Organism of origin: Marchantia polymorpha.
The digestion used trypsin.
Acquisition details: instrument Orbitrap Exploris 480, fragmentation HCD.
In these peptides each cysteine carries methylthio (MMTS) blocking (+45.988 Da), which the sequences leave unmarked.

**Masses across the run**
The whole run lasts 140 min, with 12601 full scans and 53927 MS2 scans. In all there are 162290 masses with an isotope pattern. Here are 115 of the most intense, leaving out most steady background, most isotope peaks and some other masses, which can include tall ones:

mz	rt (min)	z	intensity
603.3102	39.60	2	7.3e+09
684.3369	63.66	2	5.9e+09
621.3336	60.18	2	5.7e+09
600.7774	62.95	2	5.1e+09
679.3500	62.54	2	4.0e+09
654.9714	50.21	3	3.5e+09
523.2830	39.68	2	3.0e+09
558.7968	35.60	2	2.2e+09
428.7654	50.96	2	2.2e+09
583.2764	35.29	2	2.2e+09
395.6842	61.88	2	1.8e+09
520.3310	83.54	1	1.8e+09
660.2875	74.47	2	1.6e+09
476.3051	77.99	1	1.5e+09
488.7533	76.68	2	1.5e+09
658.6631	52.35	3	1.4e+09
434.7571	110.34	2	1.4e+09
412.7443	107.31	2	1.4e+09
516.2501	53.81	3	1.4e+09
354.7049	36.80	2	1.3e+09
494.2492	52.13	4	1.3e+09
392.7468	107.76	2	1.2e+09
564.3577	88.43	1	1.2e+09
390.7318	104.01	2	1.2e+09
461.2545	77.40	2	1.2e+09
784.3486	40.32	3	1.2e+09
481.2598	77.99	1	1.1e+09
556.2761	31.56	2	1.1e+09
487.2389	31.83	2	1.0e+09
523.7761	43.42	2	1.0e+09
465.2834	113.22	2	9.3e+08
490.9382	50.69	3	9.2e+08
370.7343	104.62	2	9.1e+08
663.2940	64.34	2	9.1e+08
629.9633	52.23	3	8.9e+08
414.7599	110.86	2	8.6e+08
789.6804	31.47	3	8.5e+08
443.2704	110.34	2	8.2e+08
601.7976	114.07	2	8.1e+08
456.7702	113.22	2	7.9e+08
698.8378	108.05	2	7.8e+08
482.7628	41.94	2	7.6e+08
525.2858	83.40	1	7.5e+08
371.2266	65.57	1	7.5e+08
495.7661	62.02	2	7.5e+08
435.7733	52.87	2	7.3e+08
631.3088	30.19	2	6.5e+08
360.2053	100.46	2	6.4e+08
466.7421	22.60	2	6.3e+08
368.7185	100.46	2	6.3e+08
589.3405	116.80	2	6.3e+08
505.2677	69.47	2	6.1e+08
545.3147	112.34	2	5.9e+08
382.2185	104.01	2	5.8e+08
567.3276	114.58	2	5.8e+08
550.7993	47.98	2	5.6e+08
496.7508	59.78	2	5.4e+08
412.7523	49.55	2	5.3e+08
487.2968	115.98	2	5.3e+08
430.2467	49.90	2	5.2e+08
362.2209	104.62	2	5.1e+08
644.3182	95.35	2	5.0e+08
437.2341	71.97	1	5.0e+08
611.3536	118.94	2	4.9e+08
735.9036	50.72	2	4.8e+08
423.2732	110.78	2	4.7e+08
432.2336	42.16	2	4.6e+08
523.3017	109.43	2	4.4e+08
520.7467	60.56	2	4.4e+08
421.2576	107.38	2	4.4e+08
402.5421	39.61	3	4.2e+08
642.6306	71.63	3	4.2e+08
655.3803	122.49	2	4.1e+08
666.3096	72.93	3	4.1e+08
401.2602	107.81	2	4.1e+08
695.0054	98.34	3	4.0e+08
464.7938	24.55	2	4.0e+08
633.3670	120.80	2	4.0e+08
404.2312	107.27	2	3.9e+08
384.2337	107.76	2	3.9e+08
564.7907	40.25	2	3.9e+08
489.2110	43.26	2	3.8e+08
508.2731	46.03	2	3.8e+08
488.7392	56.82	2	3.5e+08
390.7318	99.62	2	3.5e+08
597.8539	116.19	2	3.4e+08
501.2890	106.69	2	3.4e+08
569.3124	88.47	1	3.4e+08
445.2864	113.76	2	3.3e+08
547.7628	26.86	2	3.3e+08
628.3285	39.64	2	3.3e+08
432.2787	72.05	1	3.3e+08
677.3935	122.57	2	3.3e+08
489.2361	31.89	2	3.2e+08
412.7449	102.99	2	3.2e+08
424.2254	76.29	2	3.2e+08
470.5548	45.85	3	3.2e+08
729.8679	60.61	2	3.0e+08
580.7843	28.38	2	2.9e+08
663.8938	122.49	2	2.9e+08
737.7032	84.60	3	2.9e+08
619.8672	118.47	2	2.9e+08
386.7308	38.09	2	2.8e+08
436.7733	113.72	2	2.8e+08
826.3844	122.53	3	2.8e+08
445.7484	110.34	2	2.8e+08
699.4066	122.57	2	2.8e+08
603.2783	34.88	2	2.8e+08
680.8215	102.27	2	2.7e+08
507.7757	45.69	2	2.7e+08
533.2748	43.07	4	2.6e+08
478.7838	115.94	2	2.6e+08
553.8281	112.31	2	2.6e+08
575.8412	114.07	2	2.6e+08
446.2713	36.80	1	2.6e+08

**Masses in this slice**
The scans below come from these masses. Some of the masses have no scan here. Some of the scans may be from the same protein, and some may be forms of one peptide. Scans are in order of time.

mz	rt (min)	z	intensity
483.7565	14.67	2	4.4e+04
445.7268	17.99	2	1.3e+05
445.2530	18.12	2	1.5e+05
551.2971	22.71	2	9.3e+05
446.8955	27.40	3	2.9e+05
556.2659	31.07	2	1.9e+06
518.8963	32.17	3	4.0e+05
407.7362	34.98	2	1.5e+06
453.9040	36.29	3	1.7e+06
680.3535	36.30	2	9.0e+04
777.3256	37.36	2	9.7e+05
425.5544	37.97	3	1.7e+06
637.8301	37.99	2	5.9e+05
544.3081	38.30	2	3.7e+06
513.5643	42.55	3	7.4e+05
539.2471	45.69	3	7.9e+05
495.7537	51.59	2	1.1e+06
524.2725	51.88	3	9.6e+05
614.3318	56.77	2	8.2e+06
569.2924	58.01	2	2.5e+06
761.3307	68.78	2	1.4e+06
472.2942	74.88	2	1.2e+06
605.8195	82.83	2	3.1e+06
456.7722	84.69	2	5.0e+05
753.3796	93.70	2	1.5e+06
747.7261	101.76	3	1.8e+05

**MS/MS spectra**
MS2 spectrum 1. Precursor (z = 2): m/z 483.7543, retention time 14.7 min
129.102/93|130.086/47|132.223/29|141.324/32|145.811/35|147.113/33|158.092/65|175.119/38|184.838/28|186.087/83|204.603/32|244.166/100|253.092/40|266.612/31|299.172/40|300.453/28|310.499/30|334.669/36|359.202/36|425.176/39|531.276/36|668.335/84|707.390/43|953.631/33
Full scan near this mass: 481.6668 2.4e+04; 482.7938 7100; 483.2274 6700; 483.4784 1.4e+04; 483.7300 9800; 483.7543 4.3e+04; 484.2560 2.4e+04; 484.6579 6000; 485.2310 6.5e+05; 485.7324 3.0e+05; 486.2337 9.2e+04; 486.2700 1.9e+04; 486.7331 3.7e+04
Peak labels: 147.113 y1 +K, 244.166 y2 +P, 531.276 y5 +DTA, 668.335 y6 +H, 334.669 y6++, 186.087 b2 +NA, 299.172 b3 +I, 129.102 y1-H2O, 130.086 y1-NH3, 158.092 a2, 253.092 int. HD, 425.176 int. HDTA
Peptide: NAIHDTAPK (confidence 85%)

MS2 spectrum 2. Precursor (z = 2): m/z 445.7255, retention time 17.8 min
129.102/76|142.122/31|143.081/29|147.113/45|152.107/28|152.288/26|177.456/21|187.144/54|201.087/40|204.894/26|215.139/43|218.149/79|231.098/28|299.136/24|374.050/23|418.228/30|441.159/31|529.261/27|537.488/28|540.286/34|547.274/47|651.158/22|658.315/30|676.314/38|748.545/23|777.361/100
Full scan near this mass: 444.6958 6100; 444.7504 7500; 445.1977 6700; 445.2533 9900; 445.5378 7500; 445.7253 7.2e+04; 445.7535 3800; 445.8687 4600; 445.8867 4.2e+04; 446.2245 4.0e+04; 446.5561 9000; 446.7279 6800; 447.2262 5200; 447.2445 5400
Peak labels: 147.113 y1 +K, 218.149 y2 +A, 418.228 y4 +AE, 547.274 y5 +E, 676.314 y6 +E, 777.361 y7 +T, 215.139 b2 +LT, 129.102 y1-H2O, 529.261 y5-H2O, 187.144 a2, 201.087 int. EA, 231.098 int. TE
Peptide: LTEEAEAK (confidence 99%)

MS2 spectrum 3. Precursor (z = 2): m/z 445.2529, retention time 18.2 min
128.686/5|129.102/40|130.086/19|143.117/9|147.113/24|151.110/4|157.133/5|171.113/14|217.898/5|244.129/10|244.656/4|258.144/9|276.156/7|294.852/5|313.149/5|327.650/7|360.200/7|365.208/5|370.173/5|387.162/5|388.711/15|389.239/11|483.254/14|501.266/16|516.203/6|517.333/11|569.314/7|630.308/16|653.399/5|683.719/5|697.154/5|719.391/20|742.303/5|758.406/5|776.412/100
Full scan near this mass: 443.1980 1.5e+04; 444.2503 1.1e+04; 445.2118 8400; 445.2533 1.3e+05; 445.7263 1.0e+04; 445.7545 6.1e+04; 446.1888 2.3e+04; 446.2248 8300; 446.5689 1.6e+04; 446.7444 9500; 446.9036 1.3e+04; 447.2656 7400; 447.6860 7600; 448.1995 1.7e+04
Peak labels: 147.113 y1 +K, 276.156 y2 +E, 389.239 y3 +L, 517.333 y4 +K, 719.391 y6 +SD, 360.200 y6++, 776.412 y7 +G, 388.711 y7++, 171.113 b2 +IG, 258.144 b3 +S, 501.266 b5 +DK, 129.102 y1-H2O, 130.086 y1-NH3, 758.406 y7-H2O, 483.254 b5-H2O, 143.117 a2, 244.129 int. DK
Peptide: IGSDKLEK (confidence 99%)

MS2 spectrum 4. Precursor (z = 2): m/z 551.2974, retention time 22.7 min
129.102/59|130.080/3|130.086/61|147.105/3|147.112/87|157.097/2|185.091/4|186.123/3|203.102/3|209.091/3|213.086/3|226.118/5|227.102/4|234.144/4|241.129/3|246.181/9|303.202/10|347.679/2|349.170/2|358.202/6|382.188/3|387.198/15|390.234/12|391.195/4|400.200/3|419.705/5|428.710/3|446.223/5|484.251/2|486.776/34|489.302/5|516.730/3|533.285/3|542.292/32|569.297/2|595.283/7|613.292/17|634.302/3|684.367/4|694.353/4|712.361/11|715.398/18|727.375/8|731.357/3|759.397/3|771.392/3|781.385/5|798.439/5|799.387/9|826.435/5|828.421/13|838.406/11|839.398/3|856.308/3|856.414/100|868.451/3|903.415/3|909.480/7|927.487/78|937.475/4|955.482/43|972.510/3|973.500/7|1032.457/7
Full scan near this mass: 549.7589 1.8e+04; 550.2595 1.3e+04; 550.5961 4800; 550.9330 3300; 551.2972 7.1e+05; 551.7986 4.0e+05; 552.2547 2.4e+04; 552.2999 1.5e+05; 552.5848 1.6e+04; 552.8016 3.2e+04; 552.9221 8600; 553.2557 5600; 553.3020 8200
Peak labels: 147.112 y1 +K, 246.181 y2 +V, 303.202 y3 +G, 390.234 y4 +S, 489.302 y5 +V, 715.398 y7 +PE, 358.202 y7++, 486.776 y9++ +TR, 387.198 b3 +ETR, 484.251 b4 +P, 613.292 b5 +E, 712.361 b6 +V, 799.387 b7 +S, 400.200 b7++, 856.414 b8 +G, 428.710 b8++, 955.482 b9 +V, 129.102 y1-H2O, 130.086 y1-NH3, 213.086 b2-H2O, 595.283 b5-H2O, 694.353 b6-H2O, 347.679 b6-H2O++, 781.385 b7-H2O, 391.195 b7-H2O++, 838.406 b8-H2O, 419.705 b8-H2O++, 937.475 b9-H2O, 203.102 a2, 684.367 a6, 828.421 a8, 927.487 a9, 542.292 parent-H2O++, 157.097 int. GV, 209.091 int. PE-H2O, 227.102 int. PE
Peptide: ETRPEVSGVK (confidence 99%)
Likely interfering peptide: KRTDEDSAEPQESPSTPDSK, 4+, precursor 551.75. Ions: 234.144 y2, 349.170 y3, 446.223 y4, 634.302 y6, 731.357 y7, 903.415 b8, 1032.457 b9

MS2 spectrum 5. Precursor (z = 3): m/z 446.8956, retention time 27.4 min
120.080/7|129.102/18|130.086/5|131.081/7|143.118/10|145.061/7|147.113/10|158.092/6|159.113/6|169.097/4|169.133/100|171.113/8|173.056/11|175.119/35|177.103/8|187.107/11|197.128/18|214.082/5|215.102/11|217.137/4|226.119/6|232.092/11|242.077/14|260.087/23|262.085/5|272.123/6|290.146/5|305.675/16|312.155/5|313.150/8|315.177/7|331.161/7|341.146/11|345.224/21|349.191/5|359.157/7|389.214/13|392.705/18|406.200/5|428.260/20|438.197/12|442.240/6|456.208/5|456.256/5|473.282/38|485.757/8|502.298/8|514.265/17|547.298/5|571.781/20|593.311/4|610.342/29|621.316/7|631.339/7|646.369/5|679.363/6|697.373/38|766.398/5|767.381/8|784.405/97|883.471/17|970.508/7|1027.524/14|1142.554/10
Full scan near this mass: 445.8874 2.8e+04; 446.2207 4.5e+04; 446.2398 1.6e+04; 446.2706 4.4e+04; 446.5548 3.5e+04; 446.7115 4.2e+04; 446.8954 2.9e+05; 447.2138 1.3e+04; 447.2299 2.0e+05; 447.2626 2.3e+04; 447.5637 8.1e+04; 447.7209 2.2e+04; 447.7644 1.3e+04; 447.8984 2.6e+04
Peak labels: 175.119 y1 +R, 345.224 y3 +GI, 473.282 y4 +Q, 610.342 y5 +H, 305.675 y5++, 697.373 y6 +S, 349.191 y6++, 784.405 y7 +S, 392.705 y7++, 883.471 y8 +V, 442.240 y8++, 970.508 y9 +S, 485.757 y9++, 1027.524 y10 +G, 514.265 y10++, 1142.554 y11 +D, 571.781 y11++, 621.316 y12++ +V, 197.128 b2 +PV, 312.155 b3 +D, 456.208 b5 +GS, 158.092 y1-NH3, 456.256 y4-NH3, 593.311 y5-NH3, 679.363 y6-H2O, 766.398 y7-H2O, 767.381 y7-NH3, 438.197 b5-H2O, 169.133 a2, 143.118 int. GI-CO, 145.061 int. GS, 159.113 int. SV-CO, 169.097 int. SV-H2O, 171.113 int. GI, 173.056 int. DG, 187.107 int. SV, 215.102 int. VD, 242.077 int. DGS-H2O, 260.087 int. DGS, 272.123 int. VDG, 331.161 int. GSVS, 359.157 int. VDGS
Peptide: PVDGSVSSHQGIR (confidence 99%)

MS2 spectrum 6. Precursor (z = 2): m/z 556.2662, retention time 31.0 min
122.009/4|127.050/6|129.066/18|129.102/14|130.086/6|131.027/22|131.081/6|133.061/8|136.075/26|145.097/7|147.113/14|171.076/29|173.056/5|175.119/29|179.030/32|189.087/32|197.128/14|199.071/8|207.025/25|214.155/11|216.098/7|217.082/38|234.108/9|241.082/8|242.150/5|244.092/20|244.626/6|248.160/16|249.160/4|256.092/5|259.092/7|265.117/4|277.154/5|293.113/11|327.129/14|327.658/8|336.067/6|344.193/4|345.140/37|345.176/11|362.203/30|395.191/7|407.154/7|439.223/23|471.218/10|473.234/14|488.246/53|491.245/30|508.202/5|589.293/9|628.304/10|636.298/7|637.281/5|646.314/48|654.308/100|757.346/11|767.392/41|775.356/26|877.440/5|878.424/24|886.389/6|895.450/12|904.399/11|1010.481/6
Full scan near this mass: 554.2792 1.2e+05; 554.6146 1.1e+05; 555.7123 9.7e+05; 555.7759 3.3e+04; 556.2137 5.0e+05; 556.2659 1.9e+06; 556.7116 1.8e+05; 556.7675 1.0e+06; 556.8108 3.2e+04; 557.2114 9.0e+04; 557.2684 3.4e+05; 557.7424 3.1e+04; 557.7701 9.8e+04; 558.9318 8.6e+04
Peak labels: 147.113 y1 +K, 248.160 y2 +T, 362.203 y3 +N, 491.245 y4 +E, 654.308 y5 +Y, 327.658 y5++, 767.392 y6 +I, 895.450 y7 +Q, 1010.481 y8 +D, 217.082 b2 +TD, 345.140 b3 +Q, 129.102 y1-H2O, 130.086 y1-NH3, 344.193 y3-H2O, 345.176 y3-NH3, 473.234 y4-H2O, 636.298 y5-H2O, 637.281 y5-NH3, 877.440 y7-H2O, 878.424 y7-NH3, 439.223 y7-H2O++, 199.071 b2-H2O, 327.129 b3-H2O, 189.087 a2, 214.155 int. QI-CO, 216.098 int. NT, 242.150 int. QI, 244.092 int. DQ, 249.160 int. IY-CO, 265.117 int. YE-CO, 277.154 int. IY, 293.113 int. YE, 407.154 int. YEN, 508.202 int. YENT, 136.075 imm(Y)
Peptide: TDQIYENTK (confidence 99%)

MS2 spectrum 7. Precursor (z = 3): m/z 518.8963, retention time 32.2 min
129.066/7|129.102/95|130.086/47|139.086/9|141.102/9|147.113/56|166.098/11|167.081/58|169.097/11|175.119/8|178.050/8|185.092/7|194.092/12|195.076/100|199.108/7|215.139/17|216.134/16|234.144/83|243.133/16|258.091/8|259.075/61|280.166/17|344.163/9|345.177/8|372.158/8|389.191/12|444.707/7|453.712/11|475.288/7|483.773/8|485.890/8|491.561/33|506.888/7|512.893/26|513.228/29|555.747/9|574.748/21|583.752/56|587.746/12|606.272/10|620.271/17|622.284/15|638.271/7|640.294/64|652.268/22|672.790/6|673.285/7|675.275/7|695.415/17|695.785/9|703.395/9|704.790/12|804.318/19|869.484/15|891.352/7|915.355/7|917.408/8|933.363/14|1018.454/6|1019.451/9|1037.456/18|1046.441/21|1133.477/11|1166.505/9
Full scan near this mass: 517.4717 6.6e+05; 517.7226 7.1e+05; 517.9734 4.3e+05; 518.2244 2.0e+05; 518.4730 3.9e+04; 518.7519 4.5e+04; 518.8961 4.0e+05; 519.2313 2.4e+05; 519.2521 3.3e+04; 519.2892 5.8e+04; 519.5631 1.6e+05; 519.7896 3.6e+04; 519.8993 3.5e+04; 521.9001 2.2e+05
Peak labels: 147.113 y1 +K, 234.144 y2 +S, 453.712 y7++, 1037.456 y8 +M, 1166.505 y9 +E, 583.752 y9++, 640.294 y10++ +L, 704.790 b11++, 129.102 y1-H2O, 130.086 y1-NH3, 216.134 y2-H2O, 345.177 y3-H2O, 444.707 y7-H2O++, 1019.451 y8-H2O, 574.748 y9-H2O++, 258.091 b2-H2O, 259.075 b2-NH3, 372.158 b3-NH3, 587.746 b9-H2O++, 652.268 b10-H2O++, 695.785 b11-H2O++, 512.893 parent-H2O+++, 215.139 int. LE-CO, 243.133 int. LE, 513.228 parent-H2O+++ M+1
Peptide: QM(ox)LEMEREEESK (confidence 99%)

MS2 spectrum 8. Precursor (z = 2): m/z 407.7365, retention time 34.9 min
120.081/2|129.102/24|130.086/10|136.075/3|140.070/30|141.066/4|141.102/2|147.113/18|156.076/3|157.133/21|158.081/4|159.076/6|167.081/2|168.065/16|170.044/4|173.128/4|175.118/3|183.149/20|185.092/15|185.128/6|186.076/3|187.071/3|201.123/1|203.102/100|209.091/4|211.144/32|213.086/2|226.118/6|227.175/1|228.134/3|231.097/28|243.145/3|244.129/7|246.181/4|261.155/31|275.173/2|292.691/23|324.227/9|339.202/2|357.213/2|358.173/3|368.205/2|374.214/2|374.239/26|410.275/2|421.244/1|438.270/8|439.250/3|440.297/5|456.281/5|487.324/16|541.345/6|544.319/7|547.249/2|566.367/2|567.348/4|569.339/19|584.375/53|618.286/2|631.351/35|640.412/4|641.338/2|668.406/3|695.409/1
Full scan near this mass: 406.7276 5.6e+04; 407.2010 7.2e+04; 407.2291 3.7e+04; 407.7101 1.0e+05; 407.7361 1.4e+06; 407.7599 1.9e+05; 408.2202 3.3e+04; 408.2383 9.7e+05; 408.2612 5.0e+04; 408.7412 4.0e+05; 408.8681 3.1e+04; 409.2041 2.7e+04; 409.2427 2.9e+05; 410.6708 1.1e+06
Peak labels: 147.113 y1 +K, 261.155 y2 +N, 374.239 y3 +L, 487.324 y4 +L, 584.375 y5 +P, 292.691 y5++, 357.213 y6++ +E, 231.097 b2 +TE, 129.102 y1-H2O, 130.086 y1-NH3, 243.145 y2-H2O, 244.129 y2-NH3, 567.348 y5-NH3, 695.409 y6-H2O, 213.086 b2-H2O, 203.102 a2, 183.149 int. PL-CO, 211.144 int. PL, 227.175 int. LL, 228.134 int. LN, 324.227 int. PLL, 438.270 int. PLLN
Peptide: TEPLLNK (confidence 99%)

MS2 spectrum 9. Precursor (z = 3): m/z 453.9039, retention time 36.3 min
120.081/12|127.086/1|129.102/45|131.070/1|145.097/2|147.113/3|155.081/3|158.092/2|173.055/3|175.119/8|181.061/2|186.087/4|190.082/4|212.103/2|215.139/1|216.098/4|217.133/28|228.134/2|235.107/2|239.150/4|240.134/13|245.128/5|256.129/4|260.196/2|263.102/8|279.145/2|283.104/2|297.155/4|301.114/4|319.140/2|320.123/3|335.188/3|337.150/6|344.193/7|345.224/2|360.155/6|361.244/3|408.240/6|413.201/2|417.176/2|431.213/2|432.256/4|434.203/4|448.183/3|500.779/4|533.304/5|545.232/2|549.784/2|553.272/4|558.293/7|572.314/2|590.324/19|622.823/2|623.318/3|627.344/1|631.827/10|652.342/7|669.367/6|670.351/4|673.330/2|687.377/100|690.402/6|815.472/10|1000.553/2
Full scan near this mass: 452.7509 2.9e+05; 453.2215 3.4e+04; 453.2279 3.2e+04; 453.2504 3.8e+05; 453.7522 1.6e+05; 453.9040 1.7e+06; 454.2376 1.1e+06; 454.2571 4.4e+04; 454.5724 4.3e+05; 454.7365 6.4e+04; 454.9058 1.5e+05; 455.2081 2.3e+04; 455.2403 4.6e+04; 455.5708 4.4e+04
Peak labels: 175.119 y1 +R, 345.224 y3 +GL, 432.256 y4 +S, 533.304 y5 +T, 590.324 y6 +G, 687.377 y7 +P, 344.193 y7++, 815.472 y8 +K, 408.240 y8++, 1000.553 y10 +GQ, 500.779 y10++, 558.293 y11++ +D, 631.827 y12++ +F, 245.128 b2 +PF, 360.155 b3 +D, 417.176 b4 +G, 545.232 b5 +Q, 673.330 b6 +K, 158.092 y1-NH3, 572.314 y6-H2O, 669.367 y7-H2O, 670.351 y7-NH3, 335.188 y7-H2O++, 549.784 y11-NH3++, 622.823 y12-H2O++, 623.318 y12-NH3++, 217.133 a2, 127.086 int. PG-CO, 155.081 int. PG, 173.055 int. DG, 186.087 int. GQ, 235.107 int. FD-CO, 256.129 int. PGT, 263.102 int. FD, 301.114 int. DGQ, 320.123 int. FDG, 448.183 int. FDGQ, 120.081 imm(F)
Peptide: PFDGQKPGTSGLR (confidence 99%)

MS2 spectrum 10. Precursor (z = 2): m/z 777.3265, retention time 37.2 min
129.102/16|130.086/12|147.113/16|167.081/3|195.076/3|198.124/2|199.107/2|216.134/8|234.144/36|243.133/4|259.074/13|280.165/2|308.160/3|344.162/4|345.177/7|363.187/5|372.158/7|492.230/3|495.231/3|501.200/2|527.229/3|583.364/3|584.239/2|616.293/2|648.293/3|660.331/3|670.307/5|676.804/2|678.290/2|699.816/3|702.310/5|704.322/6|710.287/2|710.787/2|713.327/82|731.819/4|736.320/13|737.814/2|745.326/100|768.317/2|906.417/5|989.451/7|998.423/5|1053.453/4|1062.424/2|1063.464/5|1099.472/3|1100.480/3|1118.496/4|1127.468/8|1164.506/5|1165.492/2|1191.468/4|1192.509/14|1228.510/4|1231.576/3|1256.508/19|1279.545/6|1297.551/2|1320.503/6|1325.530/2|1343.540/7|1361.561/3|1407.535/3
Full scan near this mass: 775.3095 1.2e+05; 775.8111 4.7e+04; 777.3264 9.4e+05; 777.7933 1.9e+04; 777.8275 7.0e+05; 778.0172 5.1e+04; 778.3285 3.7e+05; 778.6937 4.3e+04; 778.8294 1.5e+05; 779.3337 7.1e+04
Peak labels: 147.113 y1 +K, 234.144 y2 +S, 363.187 y3 +E, 492.230 y4 +E, 906.417 y7 +ERE, 1053.453 y8 +M(ox), 527.229 y8++, 648.293 y10++ +LE, 259.074 b2 +(pyro)-QM(ox), 372.158 b3 +L, 501.200 b4 +E, 1062.424 b8, 1191.468 b9 +E, 1320.503 b10 +E, 1407.535 b11 +S, 129.102 y1-H2O, 130.086 y1-NH3, 216.134 y2-H2O, 345.177 y3-H2O, 989.451 y8-CH4SO, 495.231 y8-CH4SO++, 1118.496 y9-CH4SO, 1231.576 y10-CH4SO, 616.293 y10-CH4SO++, 195.076 b2-CH4SO, 308.160 b3-CH4SO, 584.239 b5-CH4SO, 998.423 b8-CH4SO, 1127.468 b9-CH4SO, 1256.508 b10-CH4SO, 1343.540 b11-CH4SO, 344.162 a3, 745.326 parent-CH4SO++, 768.317 parent-H2O++
Peptide: (pyro)-QM(ox)LEM(ox)EREEESK (confidence 99%)

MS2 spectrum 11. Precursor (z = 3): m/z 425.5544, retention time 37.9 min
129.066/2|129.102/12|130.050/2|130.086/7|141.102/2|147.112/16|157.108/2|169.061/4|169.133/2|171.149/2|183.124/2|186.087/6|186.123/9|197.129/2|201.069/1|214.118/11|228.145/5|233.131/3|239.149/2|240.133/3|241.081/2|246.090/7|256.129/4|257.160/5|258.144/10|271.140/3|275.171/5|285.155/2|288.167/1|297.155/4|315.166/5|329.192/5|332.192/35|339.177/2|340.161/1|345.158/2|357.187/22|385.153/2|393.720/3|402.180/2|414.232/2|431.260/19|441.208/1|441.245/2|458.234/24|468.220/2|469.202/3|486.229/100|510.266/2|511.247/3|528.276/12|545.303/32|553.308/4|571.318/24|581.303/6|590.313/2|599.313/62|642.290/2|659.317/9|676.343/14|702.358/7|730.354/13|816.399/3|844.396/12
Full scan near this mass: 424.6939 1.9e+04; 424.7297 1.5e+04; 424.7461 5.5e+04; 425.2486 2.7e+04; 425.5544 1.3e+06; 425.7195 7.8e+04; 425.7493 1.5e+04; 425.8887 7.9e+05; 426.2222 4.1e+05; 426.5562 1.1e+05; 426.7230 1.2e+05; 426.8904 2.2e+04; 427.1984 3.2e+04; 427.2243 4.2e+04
Peak labels: 147.112 y1 +K, 275.171 y2 +Q, 332.192 y3 +G, 431.260 y4 +V, 545.303 y5 +N, 676.343 y6 +M, 228.145 b2 +RA, 357.187 b3 +E, 486.229 b4 +E, 599.313 b5 +L, 730.354 b6 +M, 844.396 b7 +N, 129.102 y1-H2O, 130.086 y1-NH3, 257.160 y2-H2O, 258.144 y2-NH3, 315.166 y3-NH3, 414.232 y4-NH3, 528.276 y5-NH3, 659.317 y6-NH3, 339.177 b3-H2O, 340.161 b3-NH3, 468.220 b4-H2O, 469.202 b4-NH3, 581.303 b5-H2O, 329.192 a3, 458.234 a4, 571.318 a5, 702.358 a6, 816.399 a7, 186.087 int. GQ, 186.123 int. NV-CO, 214.118 int. NV, 246.090 int. MN, 271.140 int. NVG, 285.155 int. VGQ, 345.158 int. MNV, 402.180 int. MNVG
Peptide: RAEELMNVGQK (confidence 99%)

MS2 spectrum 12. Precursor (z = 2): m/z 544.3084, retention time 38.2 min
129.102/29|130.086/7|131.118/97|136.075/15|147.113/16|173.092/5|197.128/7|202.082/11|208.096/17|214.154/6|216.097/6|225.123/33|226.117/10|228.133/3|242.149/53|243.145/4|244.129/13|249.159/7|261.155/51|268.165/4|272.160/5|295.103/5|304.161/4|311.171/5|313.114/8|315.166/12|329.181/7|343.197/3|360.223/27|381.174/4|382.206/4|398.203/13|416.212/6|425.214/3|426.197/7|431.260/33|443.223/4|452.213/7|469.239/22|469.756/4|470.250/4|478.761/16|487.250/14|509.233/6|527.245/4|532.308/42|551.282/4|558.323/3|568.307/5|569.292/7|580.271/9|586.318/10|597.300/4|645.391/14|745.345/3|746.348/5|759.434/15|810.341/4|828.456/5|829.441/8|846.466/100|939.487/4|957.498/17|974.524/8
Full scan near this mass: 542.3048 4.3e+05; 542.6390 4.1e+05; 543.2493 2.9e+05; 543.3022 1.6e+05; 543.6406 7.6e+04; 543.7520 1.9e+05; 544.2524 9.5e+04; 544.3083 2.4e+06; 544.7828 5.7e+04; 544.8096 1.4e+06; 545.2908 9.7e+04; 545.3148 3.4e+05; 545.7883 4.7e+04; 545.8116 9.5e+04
Peak labels: 147.113 y1 +K, 261.155 y2 +N, 360.223 y3 +V, 431.260 y4 +A, 532.308 y5 +T, 645.391 y6 +L, 759.434 y7 +N, 846.466 y8 +S, 974.524 y9 +Q, 242.149 b2 +LQ, 329.181 b3 +S, 443.223 b4 +N, 129.102 y1-H2O, 130.086 y1-NH3, 243.145 y2-H2O, 244.129 y2-NH3, 343.197 y3-NH3, 828.456 y8-H2O, 829.441 y8-NH3, 957.498 y9-NH3, 478.761 y9-H2O++, 225.123 b2-NH3, 311.171 b3-H2O, 425.214 b4-H2O, 426.197 b4-NH3, 214.154 a2, 173.092 int. TA, 202.082 int. SN, 216.097 int. QS, 228.133 int. NL, 272.160 int. TAV, 315.166 int. SNL, 416.212 int. SNLT
Peptide: LQSNLTAVNK (confidence 99%)

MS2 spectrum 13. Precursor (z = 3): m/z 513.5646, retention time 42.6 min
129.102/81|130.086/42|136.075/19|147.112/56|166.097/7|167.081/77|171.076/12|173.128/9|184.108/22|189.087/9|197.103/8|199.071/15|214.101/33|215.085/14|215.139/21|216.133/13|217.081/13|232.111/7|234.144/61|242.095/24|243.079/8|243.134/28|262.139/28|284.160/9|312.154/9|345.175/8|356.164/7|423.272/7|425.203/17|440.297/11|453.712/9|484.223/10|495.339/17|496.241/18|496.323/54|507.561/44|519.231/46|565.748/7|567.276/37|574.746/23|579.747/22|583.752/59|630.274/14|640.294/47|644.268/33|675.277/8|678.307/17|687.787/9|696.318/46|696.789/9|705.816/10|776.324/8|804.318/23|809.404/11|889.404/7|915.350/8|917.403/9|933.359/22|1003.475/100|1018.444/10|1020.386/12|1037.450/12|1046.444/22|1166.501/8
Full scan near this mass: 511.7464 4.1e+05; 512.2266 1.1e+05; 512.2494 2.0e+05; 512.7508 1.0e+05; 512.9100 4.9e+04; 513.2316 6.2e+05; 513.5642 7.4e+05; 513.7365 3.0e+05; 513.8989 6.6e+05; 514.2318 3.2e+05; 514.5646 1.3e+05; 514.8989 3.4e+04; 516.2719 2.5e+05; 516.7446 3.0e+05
Compared with scan 7, the neutral mass is about 16.00 Da lighter. The peaks in common include that scan's y1, y2, y7++, y8, y9, y9++ and y10++. Shifted by that mass, divided by the ion's charge: that scan's b11++ to 696.789.
Peak labels: 147.112 y1 +K, 234.144 y2 +S, 453.712 y7++, 1037.450 y8 +M, 519.231 y8++, 1166.501 y9 +E, 583.752 y9++, 640.294 y10++ +L, 705.816 y11++ +M, 696.789 b11++, 129.102 y1-H2O, 130.086 y1-NH3, 216.133 y2-H2O, 345.175 y3-H2O, 574.746 y9-H2O++, 242.095 b2-H2O, 243.079 b2-NH3, 356.164 b3-NH3, 484.223 b4-H2O, 579.747 b9-H2O++, 644.268 b10-H2O++, 687.787 b11-H2O++, 232.111 a2, 507.561 parent-H2O+++
Peptide: QMLEMEREEESK (confidence 99%)

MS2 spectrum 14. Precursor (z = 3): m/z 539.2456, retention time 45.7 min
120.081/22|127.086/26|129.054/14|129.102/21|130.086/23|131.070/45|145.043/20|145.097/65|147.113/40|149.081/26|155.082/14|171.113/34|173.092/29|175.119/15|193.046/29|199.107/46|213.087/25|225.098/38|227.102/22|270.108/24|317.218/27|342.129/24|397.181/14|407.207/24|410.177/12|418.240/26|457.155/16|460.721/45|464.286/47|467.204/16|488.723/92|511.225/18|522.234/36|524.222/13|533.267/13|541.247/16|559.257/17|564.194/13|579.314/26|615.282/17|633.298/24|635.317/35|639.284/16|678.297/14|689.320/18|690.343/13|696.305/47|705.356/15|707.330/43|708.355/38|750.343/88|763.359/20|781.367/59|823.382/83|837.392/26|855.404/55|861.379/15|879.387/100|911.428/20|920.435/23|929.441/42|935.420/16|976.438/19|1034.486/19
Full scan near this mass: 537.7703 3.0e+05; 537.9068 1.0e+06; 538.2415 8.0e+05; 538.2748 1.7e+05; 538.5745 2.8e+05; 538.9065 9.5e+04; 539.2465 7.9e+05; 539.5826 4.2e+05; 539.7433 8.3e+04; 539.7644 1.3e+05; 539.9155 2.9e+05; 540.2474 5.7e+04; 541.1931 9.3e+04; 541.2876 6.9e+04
Peak labels: 147.113 y1 +K, 317.218 y3 +GI, 464.286 y4 +F, 579.314 y5 +D, 708.355 y6 +E, 823.382 y7 +D, 920.435 y8 +P, 460.721 y8++, 1034.486 y10 +GG, 173.092 b2 +TA, 397.181 b4 +SH, 511.225 b5 +N, 639.284 b7 +AG, 696.305 b8 +G, 129.102 y1-H2O, 130.086 y1-NH3, 690.343 y6-H2O, 155.082 b2-H2O, 678.297 b8-H2O, 145.097 a2, 270.108 int. GPD, 342.129 int. PDE, 410.177 int. ASHN, 457.155 int. PDED, 120.081 imm(F)
Peptide: TASHNAGGPDEDFGIK (confidence 90%)

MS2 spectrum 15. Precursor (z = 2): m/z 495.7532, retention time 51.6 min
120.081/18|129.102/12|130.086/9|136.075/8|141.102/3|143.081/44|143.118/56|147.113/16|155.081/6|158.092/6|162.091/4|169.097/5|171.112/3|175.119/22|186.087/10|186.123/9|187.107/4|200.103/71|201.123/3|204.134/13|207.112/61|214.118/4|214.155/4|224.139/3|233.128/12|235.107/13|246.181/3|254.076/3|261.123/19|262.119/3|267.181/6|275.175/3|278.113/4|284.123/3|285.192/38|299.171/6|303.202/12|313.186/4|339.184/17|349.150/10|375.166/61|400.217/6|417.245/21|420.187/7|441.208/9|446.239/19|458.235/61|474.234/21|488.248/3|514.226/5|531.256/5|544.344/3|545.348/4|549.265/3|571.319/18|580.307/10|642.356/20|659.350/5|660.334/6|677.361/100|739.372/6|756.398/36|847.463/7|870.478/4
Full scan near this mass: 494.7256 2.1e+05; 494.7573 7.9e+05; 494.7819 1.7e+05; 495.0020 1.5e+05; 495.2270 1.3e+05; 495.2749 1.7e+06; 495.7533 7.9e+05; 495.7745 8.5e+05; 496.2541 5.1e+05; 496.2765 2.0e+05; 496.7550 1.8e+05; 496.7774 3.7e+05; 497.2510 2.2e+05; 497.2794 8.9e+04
Peak labels: 175.119 y1 +R, 458.235 y4 +PAD, 571.319 y5 +L, 642.356 y6 +A, 756.398 y7 +N, 235.107 b2 +SF, 349.150 b3 +N, 420.187 b4 +A, 158.092 y1-NH3, 441.208 y4-NH3, 739.372 y7-NH3, 207.112 a2, 284.123 int. PAD, 299.171 int. NAL, 446.239 int. FNAL, 120.081 imm(F)
Peptide: SFNALPADR (confidence 99%)

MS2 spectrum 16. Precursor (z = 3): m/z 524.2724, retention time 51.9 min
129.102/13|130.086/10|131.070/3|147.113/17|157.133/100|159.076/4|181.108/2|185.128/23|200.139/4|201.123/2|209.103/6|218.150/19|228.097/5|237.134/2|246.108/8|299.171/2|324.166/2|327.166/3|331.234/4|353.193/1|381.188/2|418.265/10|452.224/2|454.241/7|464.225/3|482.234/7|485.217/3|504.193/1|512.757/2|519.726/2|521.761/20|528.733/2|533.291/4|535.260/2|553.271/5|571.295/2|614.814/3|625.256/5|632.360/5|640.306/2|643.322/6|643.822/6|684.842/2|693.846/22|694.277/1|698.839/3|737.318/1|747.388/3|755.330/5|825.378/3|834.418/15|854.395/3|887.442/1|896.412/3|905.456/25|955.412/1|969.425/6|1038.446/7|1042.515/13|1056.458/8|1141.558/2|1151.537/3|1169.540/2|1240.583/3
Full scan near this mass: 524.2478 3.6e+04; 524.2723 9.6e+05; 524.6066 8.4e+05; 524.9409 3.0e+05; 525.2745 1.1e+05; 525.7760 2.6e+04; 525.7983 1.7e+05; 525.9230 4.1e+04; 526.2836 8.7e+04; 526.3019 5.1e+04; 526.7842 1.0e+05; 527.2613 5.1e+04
Peak labels: 147.113 y1 +K, 218.150 y2 +A, 331.234 y3 +L, 418.265 y4 +S, 533.291 y5 +D, 632.360 y6 +V, 747.388 y7 +D, 834.418 y8 +S, 905.456 y9 +A, 1042.515 y10 +H, 521.761 y10++, 571.295 y11++ +V, 614.814 y12++ +S, 643.322 y13++ +G, 693.846 y14++ +T, 185.128 b2 +AI, 1240.583 b13, 129.102 y1-H2O, 130.086 y1-NH3, 200.139 y2-H2O, 201.123 y2-NH3, 887.442 y9-H2O, 512.757 y10-H2O++, 684.842 y14-H2O++, 157.133 a2, 159.076 int. TG, 181.108 int. HA-CO, 209.103 int. HA, 228.097 int. TGS-H2O, 237.134 int. VH, 246.108 int. TGS, 324.166 int. SVH, 381.188 int. GSVH, 643.822 y13++ M+1
Peptide: AITGSVHASDVDSLAK (confidence 99%)

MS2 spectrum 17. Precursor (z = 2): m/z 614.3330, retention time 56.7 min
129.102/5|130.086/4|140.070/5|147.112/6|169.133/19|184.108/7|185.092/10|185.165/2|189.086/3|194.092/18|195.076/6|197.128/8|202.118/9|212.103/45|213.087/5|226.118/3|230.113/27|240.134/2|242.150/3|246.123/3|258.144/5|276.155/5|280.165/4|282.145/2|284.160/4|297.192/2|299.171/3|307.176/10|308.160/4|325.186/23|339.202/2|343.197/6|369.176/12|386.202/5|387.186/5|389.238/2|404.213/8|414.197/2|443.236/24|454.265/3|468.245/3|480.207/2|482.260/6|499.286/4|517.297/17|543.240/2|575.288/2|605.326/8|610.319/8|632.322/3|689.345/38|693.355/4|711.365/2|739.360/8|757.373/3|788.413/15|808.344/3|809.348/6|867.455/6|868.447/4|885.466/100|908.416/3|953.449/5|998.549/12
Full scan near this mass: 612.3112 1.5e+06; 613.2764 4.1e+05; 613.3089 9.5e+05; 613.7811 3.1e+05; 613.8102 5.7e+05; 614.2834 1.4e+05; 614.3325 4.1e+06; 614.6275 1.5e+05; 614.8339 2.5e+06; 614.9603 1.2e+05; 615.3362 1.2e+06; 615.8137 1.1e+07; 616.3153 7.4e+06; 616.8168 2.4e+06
Peak labels: 147.112 y1 +K, 276.155 y2 +E, 404.213 y3 +Q, 517.297 y4 +L, 632.322 y5 +D, 689.345 y6 +G, 788.413 y7 +V, 885.466 y8 +P, 443.236 y8++, 998.549 y9 +I, 230.113 b2 +QT, 343.197 b3 +I, 711.365 b7, 129.102 y1-H2O, 130.086 y1-NH3, 258.144 y2-H2O, 386.202 y3-H2O, 387.186 y3-NH3, 499.286 y4-H2O, 867.455 y8-H2O, 868.447 y8-NH3, 212.103 b2-H2O, 213.087 b2-NH3, 325.186 b3-H2O, 693.355 b7-H2O, 202.118 a2, 605.326 parent-H2O++, 169.133 int. PV-CO, 197.128 int. PV, 242.150 int. LQ, 369.176 int. PVGD, 414.197 int. GDLQ, 482.260 int. PVGDL, 610.319 int. PVGDLQ
Peptide: QTIPVGDLQEK (confidence 99%)

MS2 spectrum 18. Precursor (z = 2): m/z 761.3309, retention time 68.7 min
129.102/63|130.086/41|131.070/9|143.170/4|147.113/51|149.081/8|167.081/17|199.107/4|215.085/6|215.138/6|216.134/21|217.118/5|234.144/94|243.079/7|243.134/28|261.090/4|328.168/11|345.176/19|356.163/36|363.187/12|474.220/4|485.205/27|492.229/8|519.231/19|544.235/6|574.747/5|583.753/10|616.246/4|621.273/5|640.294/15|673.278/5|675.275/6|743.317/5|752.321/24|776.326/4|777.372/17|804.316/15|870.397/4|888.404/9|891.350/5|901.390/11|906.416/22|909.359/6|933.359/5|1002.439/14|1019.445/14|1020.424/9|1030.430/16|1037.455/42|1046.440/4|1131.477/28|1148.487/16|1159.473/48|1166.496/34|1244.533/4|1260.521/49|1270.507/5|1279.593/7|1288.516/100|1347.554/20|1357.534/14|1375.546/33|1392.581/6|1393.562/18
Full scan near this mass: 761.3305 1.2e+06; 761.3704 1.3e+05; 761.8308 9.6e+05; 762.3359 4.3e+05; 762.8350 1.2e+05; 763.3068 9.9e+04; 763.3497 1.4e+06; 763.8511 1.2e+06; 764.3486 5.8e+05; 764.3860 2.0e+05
Relative to scan 13, this peptide measures about 17.02 Da lighter. Recurring here: scan 13's y1, y2, y8, y8++, y9, y9++ and y10++.
Peak labels: 147.113 y1 +K, 234.144 y2 +S, 363.187 y3 +E, 492.229 y4 +E, 621.273 y5 +E, 777.372 y6 +R, 906.416 y7 +E, 1037.455 y8 +M, 519.231 y8++, 1166.496 y9 +E, 583.753 y9++, 1279.593 y10 +L, 640.294 y10++, 243.079 b2 +(pyro)-QM, 356.163 b3 +L, 485.205 b4 +E, 616.246 b5 +M, 901.390 b7 +ER, 1030.430 b8 +E, 1159.473 b9 +E, 1288.516 b10 +E, 1375.546 b11 +S, 129.102 y1-H2O, 130.086 y1-NH3, 216.134 y2-H2O, 217.118 y2-NH3, 345.176 y3-H2O, 474.220 y4-H2O, 888.404 y7-H2O, 1019.445 y8-H2O, 1020.424 y8-NH3, 1148.487 y9-H2O, 574.747 y9-H2O++, 1270.507 b10-H2O, 1357.534 b11-H2O, 215.085 a2, 328.168 a3, 1002.439 a8, 1131.477 a9, 1260.521 a10, 1347.554 a11, 752.321 parent-H2O++, 215.138 int. LE-CO, 243.134 int. LE, 261.090 int. EM, 544.235 int. EREE
Peptide: (pyro)-QMLEMEREEESK (confidence 99%)

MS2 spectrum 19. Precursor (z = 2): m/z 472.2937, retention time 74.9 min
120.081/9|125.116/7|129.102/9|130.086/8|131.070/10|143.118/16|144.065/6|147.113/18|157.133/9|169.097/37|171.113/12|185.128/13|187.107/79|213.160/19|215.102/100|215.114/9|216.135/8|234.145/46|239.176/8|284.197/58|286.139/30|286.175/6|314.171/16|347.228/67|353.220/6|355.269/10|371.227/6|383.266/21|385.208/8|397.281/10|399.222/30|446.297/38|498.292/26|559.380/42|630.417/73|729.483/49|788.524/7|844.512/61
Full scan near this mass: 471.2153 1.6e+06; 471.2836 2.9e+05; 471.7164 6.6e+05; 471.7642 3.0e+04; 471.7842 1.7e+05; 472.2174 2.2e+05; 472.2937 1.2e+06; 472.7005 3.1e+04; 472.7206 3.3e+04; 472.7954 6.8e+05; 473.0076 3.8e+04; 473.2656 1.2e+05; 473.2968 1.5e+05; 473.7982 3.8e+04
Peak labels: 147.113 y1 +K, 234.145 y2 +S, 347.228 y3 +L, 446.297 y4 +V, 559.380 y5 +L, 630.417 y6 +A, 729.483 y7 +V, 844.512 y8 +D, 215.102 b2 +VD, 314.171 b3 +V, 385.208 b4 +A, 498.292 b5 +L, 129.102 y1-H2O, 130.086 y1-NH3, 216.135 y2-H2O, 187.107 a2, 286.175 a3, 143.118 int. VA-CO, 157.133 int. AL-CO, 171.113 int. VA, 185.128 int. AL, 213.160 int. LV, 284.197 int. VAL, 286.139 int. DVA, 383.266 int. VALV, 397.281 int. ALVL, 399.222 int. DVAL
Peptide: VDVALVLSK (confidence 99%)

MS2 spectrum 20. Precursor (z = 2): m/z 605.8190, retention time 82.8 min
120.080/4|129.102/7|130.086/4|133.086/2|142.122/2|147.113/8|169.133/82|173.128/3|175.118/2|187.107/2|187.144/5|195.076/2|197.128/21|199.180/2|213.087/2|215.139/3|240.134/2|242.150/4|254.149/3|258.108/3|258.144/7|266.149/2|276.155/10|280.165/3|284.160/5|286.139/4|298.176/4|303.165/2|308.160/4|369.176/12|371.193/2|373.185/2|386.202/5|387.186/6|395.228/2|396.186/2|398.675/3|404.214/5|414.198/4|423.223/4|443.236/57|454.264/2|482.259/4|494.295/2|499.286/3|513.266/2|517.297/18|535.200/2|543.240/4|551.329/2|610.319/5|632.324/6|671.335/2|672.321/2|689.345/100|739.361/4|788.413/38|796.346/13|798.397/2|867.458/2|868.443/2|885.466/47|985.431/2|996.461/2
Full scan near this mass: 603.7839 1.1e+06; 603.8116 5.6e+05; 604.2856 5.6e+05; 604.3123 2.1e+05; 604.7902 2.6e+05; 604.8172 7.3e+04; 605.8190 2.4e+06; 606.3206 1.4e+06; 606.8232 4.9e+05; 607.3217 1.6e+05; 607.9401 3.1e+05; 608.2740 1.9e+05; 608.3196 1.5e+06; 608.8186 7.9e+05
Relative to scan 17, the neutral mass is about 17.03 Da lighter. The peaks in common include that scan's y2, y3, y4, y5, y6, y7, y8 and y8++. Moved by the same mass: scan 17's b2 to 213.087.
Peak labels: 147.113 y1 +K, 276.155 y2 +E, 404.214 y3 +Q, 517.297 y4 +L, 632.324 y5 +D, 689.345 y6 +G, 788.413 y7 +V, 885.466 y8 +P, 443.236 y8++, 213.087 b2 +(pyro)-QT, 423.223 b4 +IP, 129.102 y1-H2O, 130.086 y1-NH3, 258.144 y2-H2O, 386.202 y3-H2O, 387.186 y3-NH3, 499.286 y4-H2O, 671.335 y6-H2O, 672.321 y6-NH3, 867.458 y8-H2O, 868.443 y8-NH3, 195.076 b2-H2O, 308.160 b3-H2O, 298.176 a3, 395.228 a4, 169.133 int. PV-CO, 187.144 int. TI-CO, 197.128 int. PV, 215.139 int. TI, 242.150 int. LQ, 254.149 int. PVG, 258.108 int. QE, 286.139 int. GDL, 369.176 int. PVGD, 371.193 int. LQE, 414.198 int. GDLQ, 482.259 int. PVGDL, 610.319 int. PVGDLQ
Peptide: (pyro)-QTIPVGDLQEK (confidence 99%)

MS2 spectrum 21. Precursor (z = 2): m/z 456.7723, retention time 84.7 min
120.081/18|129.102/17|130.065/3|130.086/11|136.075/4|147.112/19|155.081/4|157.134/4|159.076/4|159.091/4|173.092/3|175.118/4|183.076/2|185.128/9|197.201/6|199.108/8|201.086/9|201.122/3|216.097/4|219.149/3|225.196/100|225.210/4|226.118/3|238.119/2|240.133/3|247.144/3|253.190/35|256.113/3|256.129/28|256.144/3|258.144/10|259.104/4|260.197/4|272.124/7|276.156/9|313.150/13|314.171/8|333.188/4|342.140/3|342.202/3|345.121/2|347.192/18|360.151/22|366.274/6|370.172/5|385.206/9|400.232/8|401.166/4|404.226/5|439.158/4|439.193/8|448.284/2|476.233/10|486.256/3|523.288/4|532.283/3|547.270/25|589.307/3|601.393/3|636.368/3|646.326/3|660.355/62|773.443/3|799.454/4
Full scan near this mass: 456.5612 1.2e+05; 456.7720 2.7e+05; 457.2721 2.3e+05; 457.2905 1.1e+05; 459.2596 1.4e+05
Peak labels: 147.112 y1 +K, 276.156 y2 +E, 347.192 y3 +A, 476.233 y4 +E, 547.270 y5 +A, 660.355 y6 +L, 773.443 y7 +L, 253.190 b2 +(+26)-LL, 366.274 b3 +L, 129.102 y1-H2O, 130.086 y1-NH3, 258.144 y2-H2O, 225.196 a2, 157.134 int. LA-CO, 173.092 int. AE-CO, 183.076 int. AE-H2O, 185.128 int. LA, 201.086 int. AE, 272.124 int. AEA, 314.171 int. LAE, 385.206 int. LAEA, 401.166 int. AEAE
Peptide: (+26)-LLLAEAEK (confidence 60%)

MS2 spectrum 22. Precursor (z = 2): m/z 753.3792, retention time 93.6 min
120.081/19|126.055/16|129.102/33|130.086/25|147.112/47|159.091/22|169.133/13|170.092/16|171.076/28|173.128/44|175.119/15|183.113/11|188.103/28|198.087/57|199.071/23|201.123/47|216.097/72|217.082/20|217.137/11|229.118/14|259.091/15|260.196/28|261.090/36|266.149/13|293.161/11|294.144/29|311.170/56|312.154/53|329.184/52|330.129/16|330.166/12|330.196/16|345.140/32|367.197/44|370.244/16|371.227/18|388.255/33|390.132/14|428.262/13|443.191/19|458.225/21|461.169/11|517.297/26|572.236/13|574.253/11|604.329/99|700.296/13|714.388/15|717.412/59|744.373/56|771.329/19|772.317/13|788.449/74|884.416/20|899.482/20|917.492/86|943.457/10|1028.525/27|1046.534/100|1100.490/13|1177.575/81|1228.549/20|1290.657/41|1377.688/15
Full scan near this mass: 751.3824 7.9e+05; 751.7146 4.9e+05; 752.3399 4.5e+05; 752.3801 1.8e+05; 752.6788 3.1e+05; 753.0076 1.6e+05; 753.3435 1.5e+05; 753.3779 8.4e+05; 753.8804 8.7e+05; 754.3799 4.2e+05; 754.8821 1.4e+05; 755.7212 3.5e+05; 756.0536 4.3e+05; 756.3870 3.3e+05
Peak labels: 147.112 y1 +K, 260.196 y2 +I, 388.255 y3 +Q, 517.297 y4 +E, 604.329 y5 +S, 717.412 y6 +L, 788.449 y7 +A, 917.492 y8 +E, 1046.534 y9 +E, 1177.575 y10 +M, 1290.657 y11 +L, 1377.688 y12 +S, 216.097 b2 +QS, 329.184 b3 +L, 129.102 y1-H2O, 130.086 y1-NH3, 370.244 y3-H2O, 371.227 y3-NH3, 899.482 y8-H2O, 1028.525 y9-H2O, 198.087 b2-H2O, 199.071 b2-NH3, 311.170 b3-H2O, 312.154 b3-NH3, 443.191 b4-NH3, 572.236 b5-NH3, 700.296 b6-H2O, 771.329 b7-H2O, 772.317 b7-NH3, 884.416 b8-H2O, 1100.490 b10-H2O, 1228.549 b11-H2O, 188.103 a2, 744.373 parent-H2O++, 173.128 int. SL-CO, 183.113 int. SL-H2O, 201.123 int. SL, 217.082 int. SE, 259.091 int. EE, 261.090 int. ME, 330.129 int. EEA, 330.166 int. LSE, 345.140 int. SEQ, 390.132 int. MEE, 458.225 int. LSEQ, 461.169 int. MEEA
Peptide: QSLMEEALSEQIK (confidence 99%)

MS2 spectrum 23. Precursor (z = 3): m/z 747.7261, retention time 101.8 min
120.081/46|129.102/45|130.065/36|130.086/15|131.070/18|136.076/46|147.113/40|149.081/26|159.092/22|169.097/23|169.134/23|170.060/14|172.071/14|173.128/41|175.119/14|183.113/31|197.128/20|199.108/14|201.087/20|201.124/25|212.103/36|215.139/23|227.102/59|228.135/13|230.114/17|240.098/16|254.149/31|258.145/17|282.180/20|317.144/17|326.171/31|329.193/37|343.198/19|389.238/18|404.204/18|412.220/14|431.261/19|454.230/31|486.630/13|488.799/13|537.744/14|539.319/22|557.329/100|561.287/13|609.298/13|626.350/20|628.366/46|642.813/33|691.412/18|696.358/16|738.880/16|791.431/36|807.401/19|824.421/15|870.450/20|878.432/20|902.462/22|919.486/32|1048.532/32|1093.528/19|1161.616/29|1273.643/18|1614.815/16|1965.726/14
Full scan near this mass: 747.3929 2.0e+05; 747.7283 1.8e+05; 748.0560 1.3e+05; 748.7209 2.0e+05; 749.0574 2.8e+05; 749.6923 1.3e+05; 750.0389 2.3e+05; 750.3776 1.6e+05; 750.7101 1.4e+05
Peak labels: 147.113 y1 +K, 389.238 y3 +LE, 557.329 y5 +PA, 628.366 y6 +A, 791.431 y7 +Y, 919.486 y8 +Q, 1048.532 y9 +E, 1161.616 y10 +L, 201.124 b2 +LS, 343.198 b4 +AA, 626.350 b7 +SPV, 129.102 y1-H2O, 130.086 y1-NH3, 258.145 y2-H2O, 539.319 y5-H2O, 902.462 y8-NH3, 1273.643 y11-NH3, 183.113 b2-H2O, 254.149 b3-H2O, 412.220 b5-H2O, 173.128 a2, 169.097 int. AP, 169.134 int. PV-CO, 197.128 int. PV, 199.108 int. PE-CO, 212.103 int. SAA-H2O, 227.102 int. PE, 230.114 int. SAA, 282.180 int. PAL, 317.144 int. SAAS, 326.171 int. VPE, 136.076 imm(Y)
Peptide: LSAASPVPEVQ(deam)LEQYAPALEK (confidence 80%); or LSAASPVPEVQLEQYAPALEK as its M+1 isotope (confidence 10%)
Deamidation and a 13C precursor both add about 1 Da.

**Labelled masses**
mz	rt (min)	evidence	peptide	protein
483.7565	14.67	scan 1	NAIHDTAPK	galactinol--sucrose galactosyltransferase (A0AAF6B2P3)
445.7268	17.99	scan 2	LTEEAEAK	Eukaryotic translation initiation factor 3 subunit A (A0AAF6B5K3)
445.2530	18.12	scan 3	IGSDKLEK	Kinesin motor domain-containing protein (A0AAF6AZK1)
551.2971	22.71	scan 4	ETRPEVSGVK	phosphoglucomutase (alpha-D-glucose-1,6-bisphosphate-dependent) (A0A176WDE1)
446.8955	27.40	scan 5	PVDGSVSSHQGIR	phosphoglucomutase (alpha-D-glucose-1,6-bisphosphate-dependent) (A0A176WDE1)
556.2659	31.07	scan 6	TDQIYENTK	phosphoglucomutase (alpha-D-glucose-1,6-bisphosphate-dependent) (A0A176WDE1)
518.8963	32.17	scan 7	QM(ox)LEMEREEESK	Eukaryotic translation initiation factor 3 subunit A (A0AAF6B5K3)
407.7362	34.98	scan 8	TEPLLNK	Eukaryotic translation initiation factor 3 subunit A (A0AAF6B5K3)
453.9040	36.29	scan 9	PFDGQKPGTSGLR	phosphoglucomutase (alpha-D-glucose-1,6-bisphosphate-dependent) (A0A176WDE1)
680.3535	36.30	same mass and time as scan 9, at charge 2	PFDGQKPGTSGLR	phosphoglucomutase (alpha-D-glucose-1,6-bisphosphate-dependent) (A0A176WDE1)
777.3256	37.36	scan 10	(pyro)-QM(ox)LEM(ox)EREEESK	Eukaryotic translation initiation factor 3 subunit A (A0AAF6B5K3)
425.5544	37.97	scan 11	RAEELMNVGQK	Eukaryotic translation initiation factor 3 subunit A (A0AAF6B5K3)
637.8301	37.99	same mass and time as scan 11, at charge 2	RAEELMNVGQK	Eukaryotic translation initiation factor 3 subunit A (A0AAF6B5K3)
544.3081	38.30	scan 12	LQSNLTAVNK	phosphoglucomutase (alpha-D-glucose-1,6-bisphosphate-dependent) (A0A176WDE1)
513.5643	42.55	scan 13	QMLEMEREEESK	Eukaryotic translation initiation factor 3 subunit A (A0AAF6B5K3)
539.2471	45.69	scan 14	TASHNAGGPDEDFGIK	phosphoglucomutase (alpha-D-glucose-1,6-bisphosphate-dependent) (A0A176WDE1)
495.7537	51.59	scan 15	SFNALPADR	phosphoglucomutase (alpha-D-glucose-1,6-bisphosphate-dependent) (A0A176WDE1)
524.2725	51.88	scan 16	AITGSVHASDVDSLAK	galactinol--sucrose galactosyltransferase (A0AAF6B2P3)
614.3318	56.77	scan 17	QTIPVGDLQEK	Eukaryotic translation initiation factor 3 subunit A (A0AAF6B5K3)
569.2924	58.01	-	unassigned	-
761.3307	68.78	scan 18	(pyro)-QMLEMEREEESK	Eukaryotic translation initiation factor 3 subunit A (A0AAF6B5K3)
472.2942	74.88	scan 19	VDVALVLSK	phosphoglucomutase (alpha-D-glucose-1,6-bisphosphate-dependent) (A0A176WDE1)
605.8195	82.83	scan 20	(pyro)-QTIPVGDLQEK	Eukaryotic translation initiation factor 3 subunit A (A0AAF6B5K3)
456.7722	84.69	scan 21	(+26)-LLLAEAEK (uncertain)	Eukaryotic translation initiation factor 3 subunit A (A0AAF6B5K3), if the peptide is right
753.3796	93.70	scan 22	QSLMEEALSEQIK	Eukaryotic translation initiation factor 3 subunit A (A0AAF6B5K3)
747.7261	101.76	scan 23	LSAASPVPEVQ(deam)LEQYAPALEK (uncertain)	Eukaryotic translation initiation factor 3 subunit A (A0AAF6B5K3)

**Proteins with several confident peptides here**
- Scans 1 and 16: 2 peptides of galactinol--sucrose galactosyltransferase (Mp_3g19770, A0AAF6B2P3). These scans cover residues 750-774 of its 956 residues.
- Scans 2, 7, 8, 10, 11, 13, 17, 18, 20, 22 and 23: 7 peptides of Eukaryotic translation initiation factor 3 subunit A (Mp_4g02610, A0AAF6B5K3). These scans cover residues 13-23, 412-418, 426-446, 546-556, 581-592, 599-606 and 663-675 of its 1094 residues. Scan 21 may belong here too.
- Scans 4, 5, 6, 9, 12, 14, 15 and 19: 8 peptides of phosphoglucomutase (alpha-D-glucose-1,6-bisphosphate-dependent) (AXG93_2956s1270, A0A176WDE1). These scans cover residues 120-132, 151-159, 229-244, 258-266, 574-583, 587-596, 606-618 and 667-675 of its 689 residues.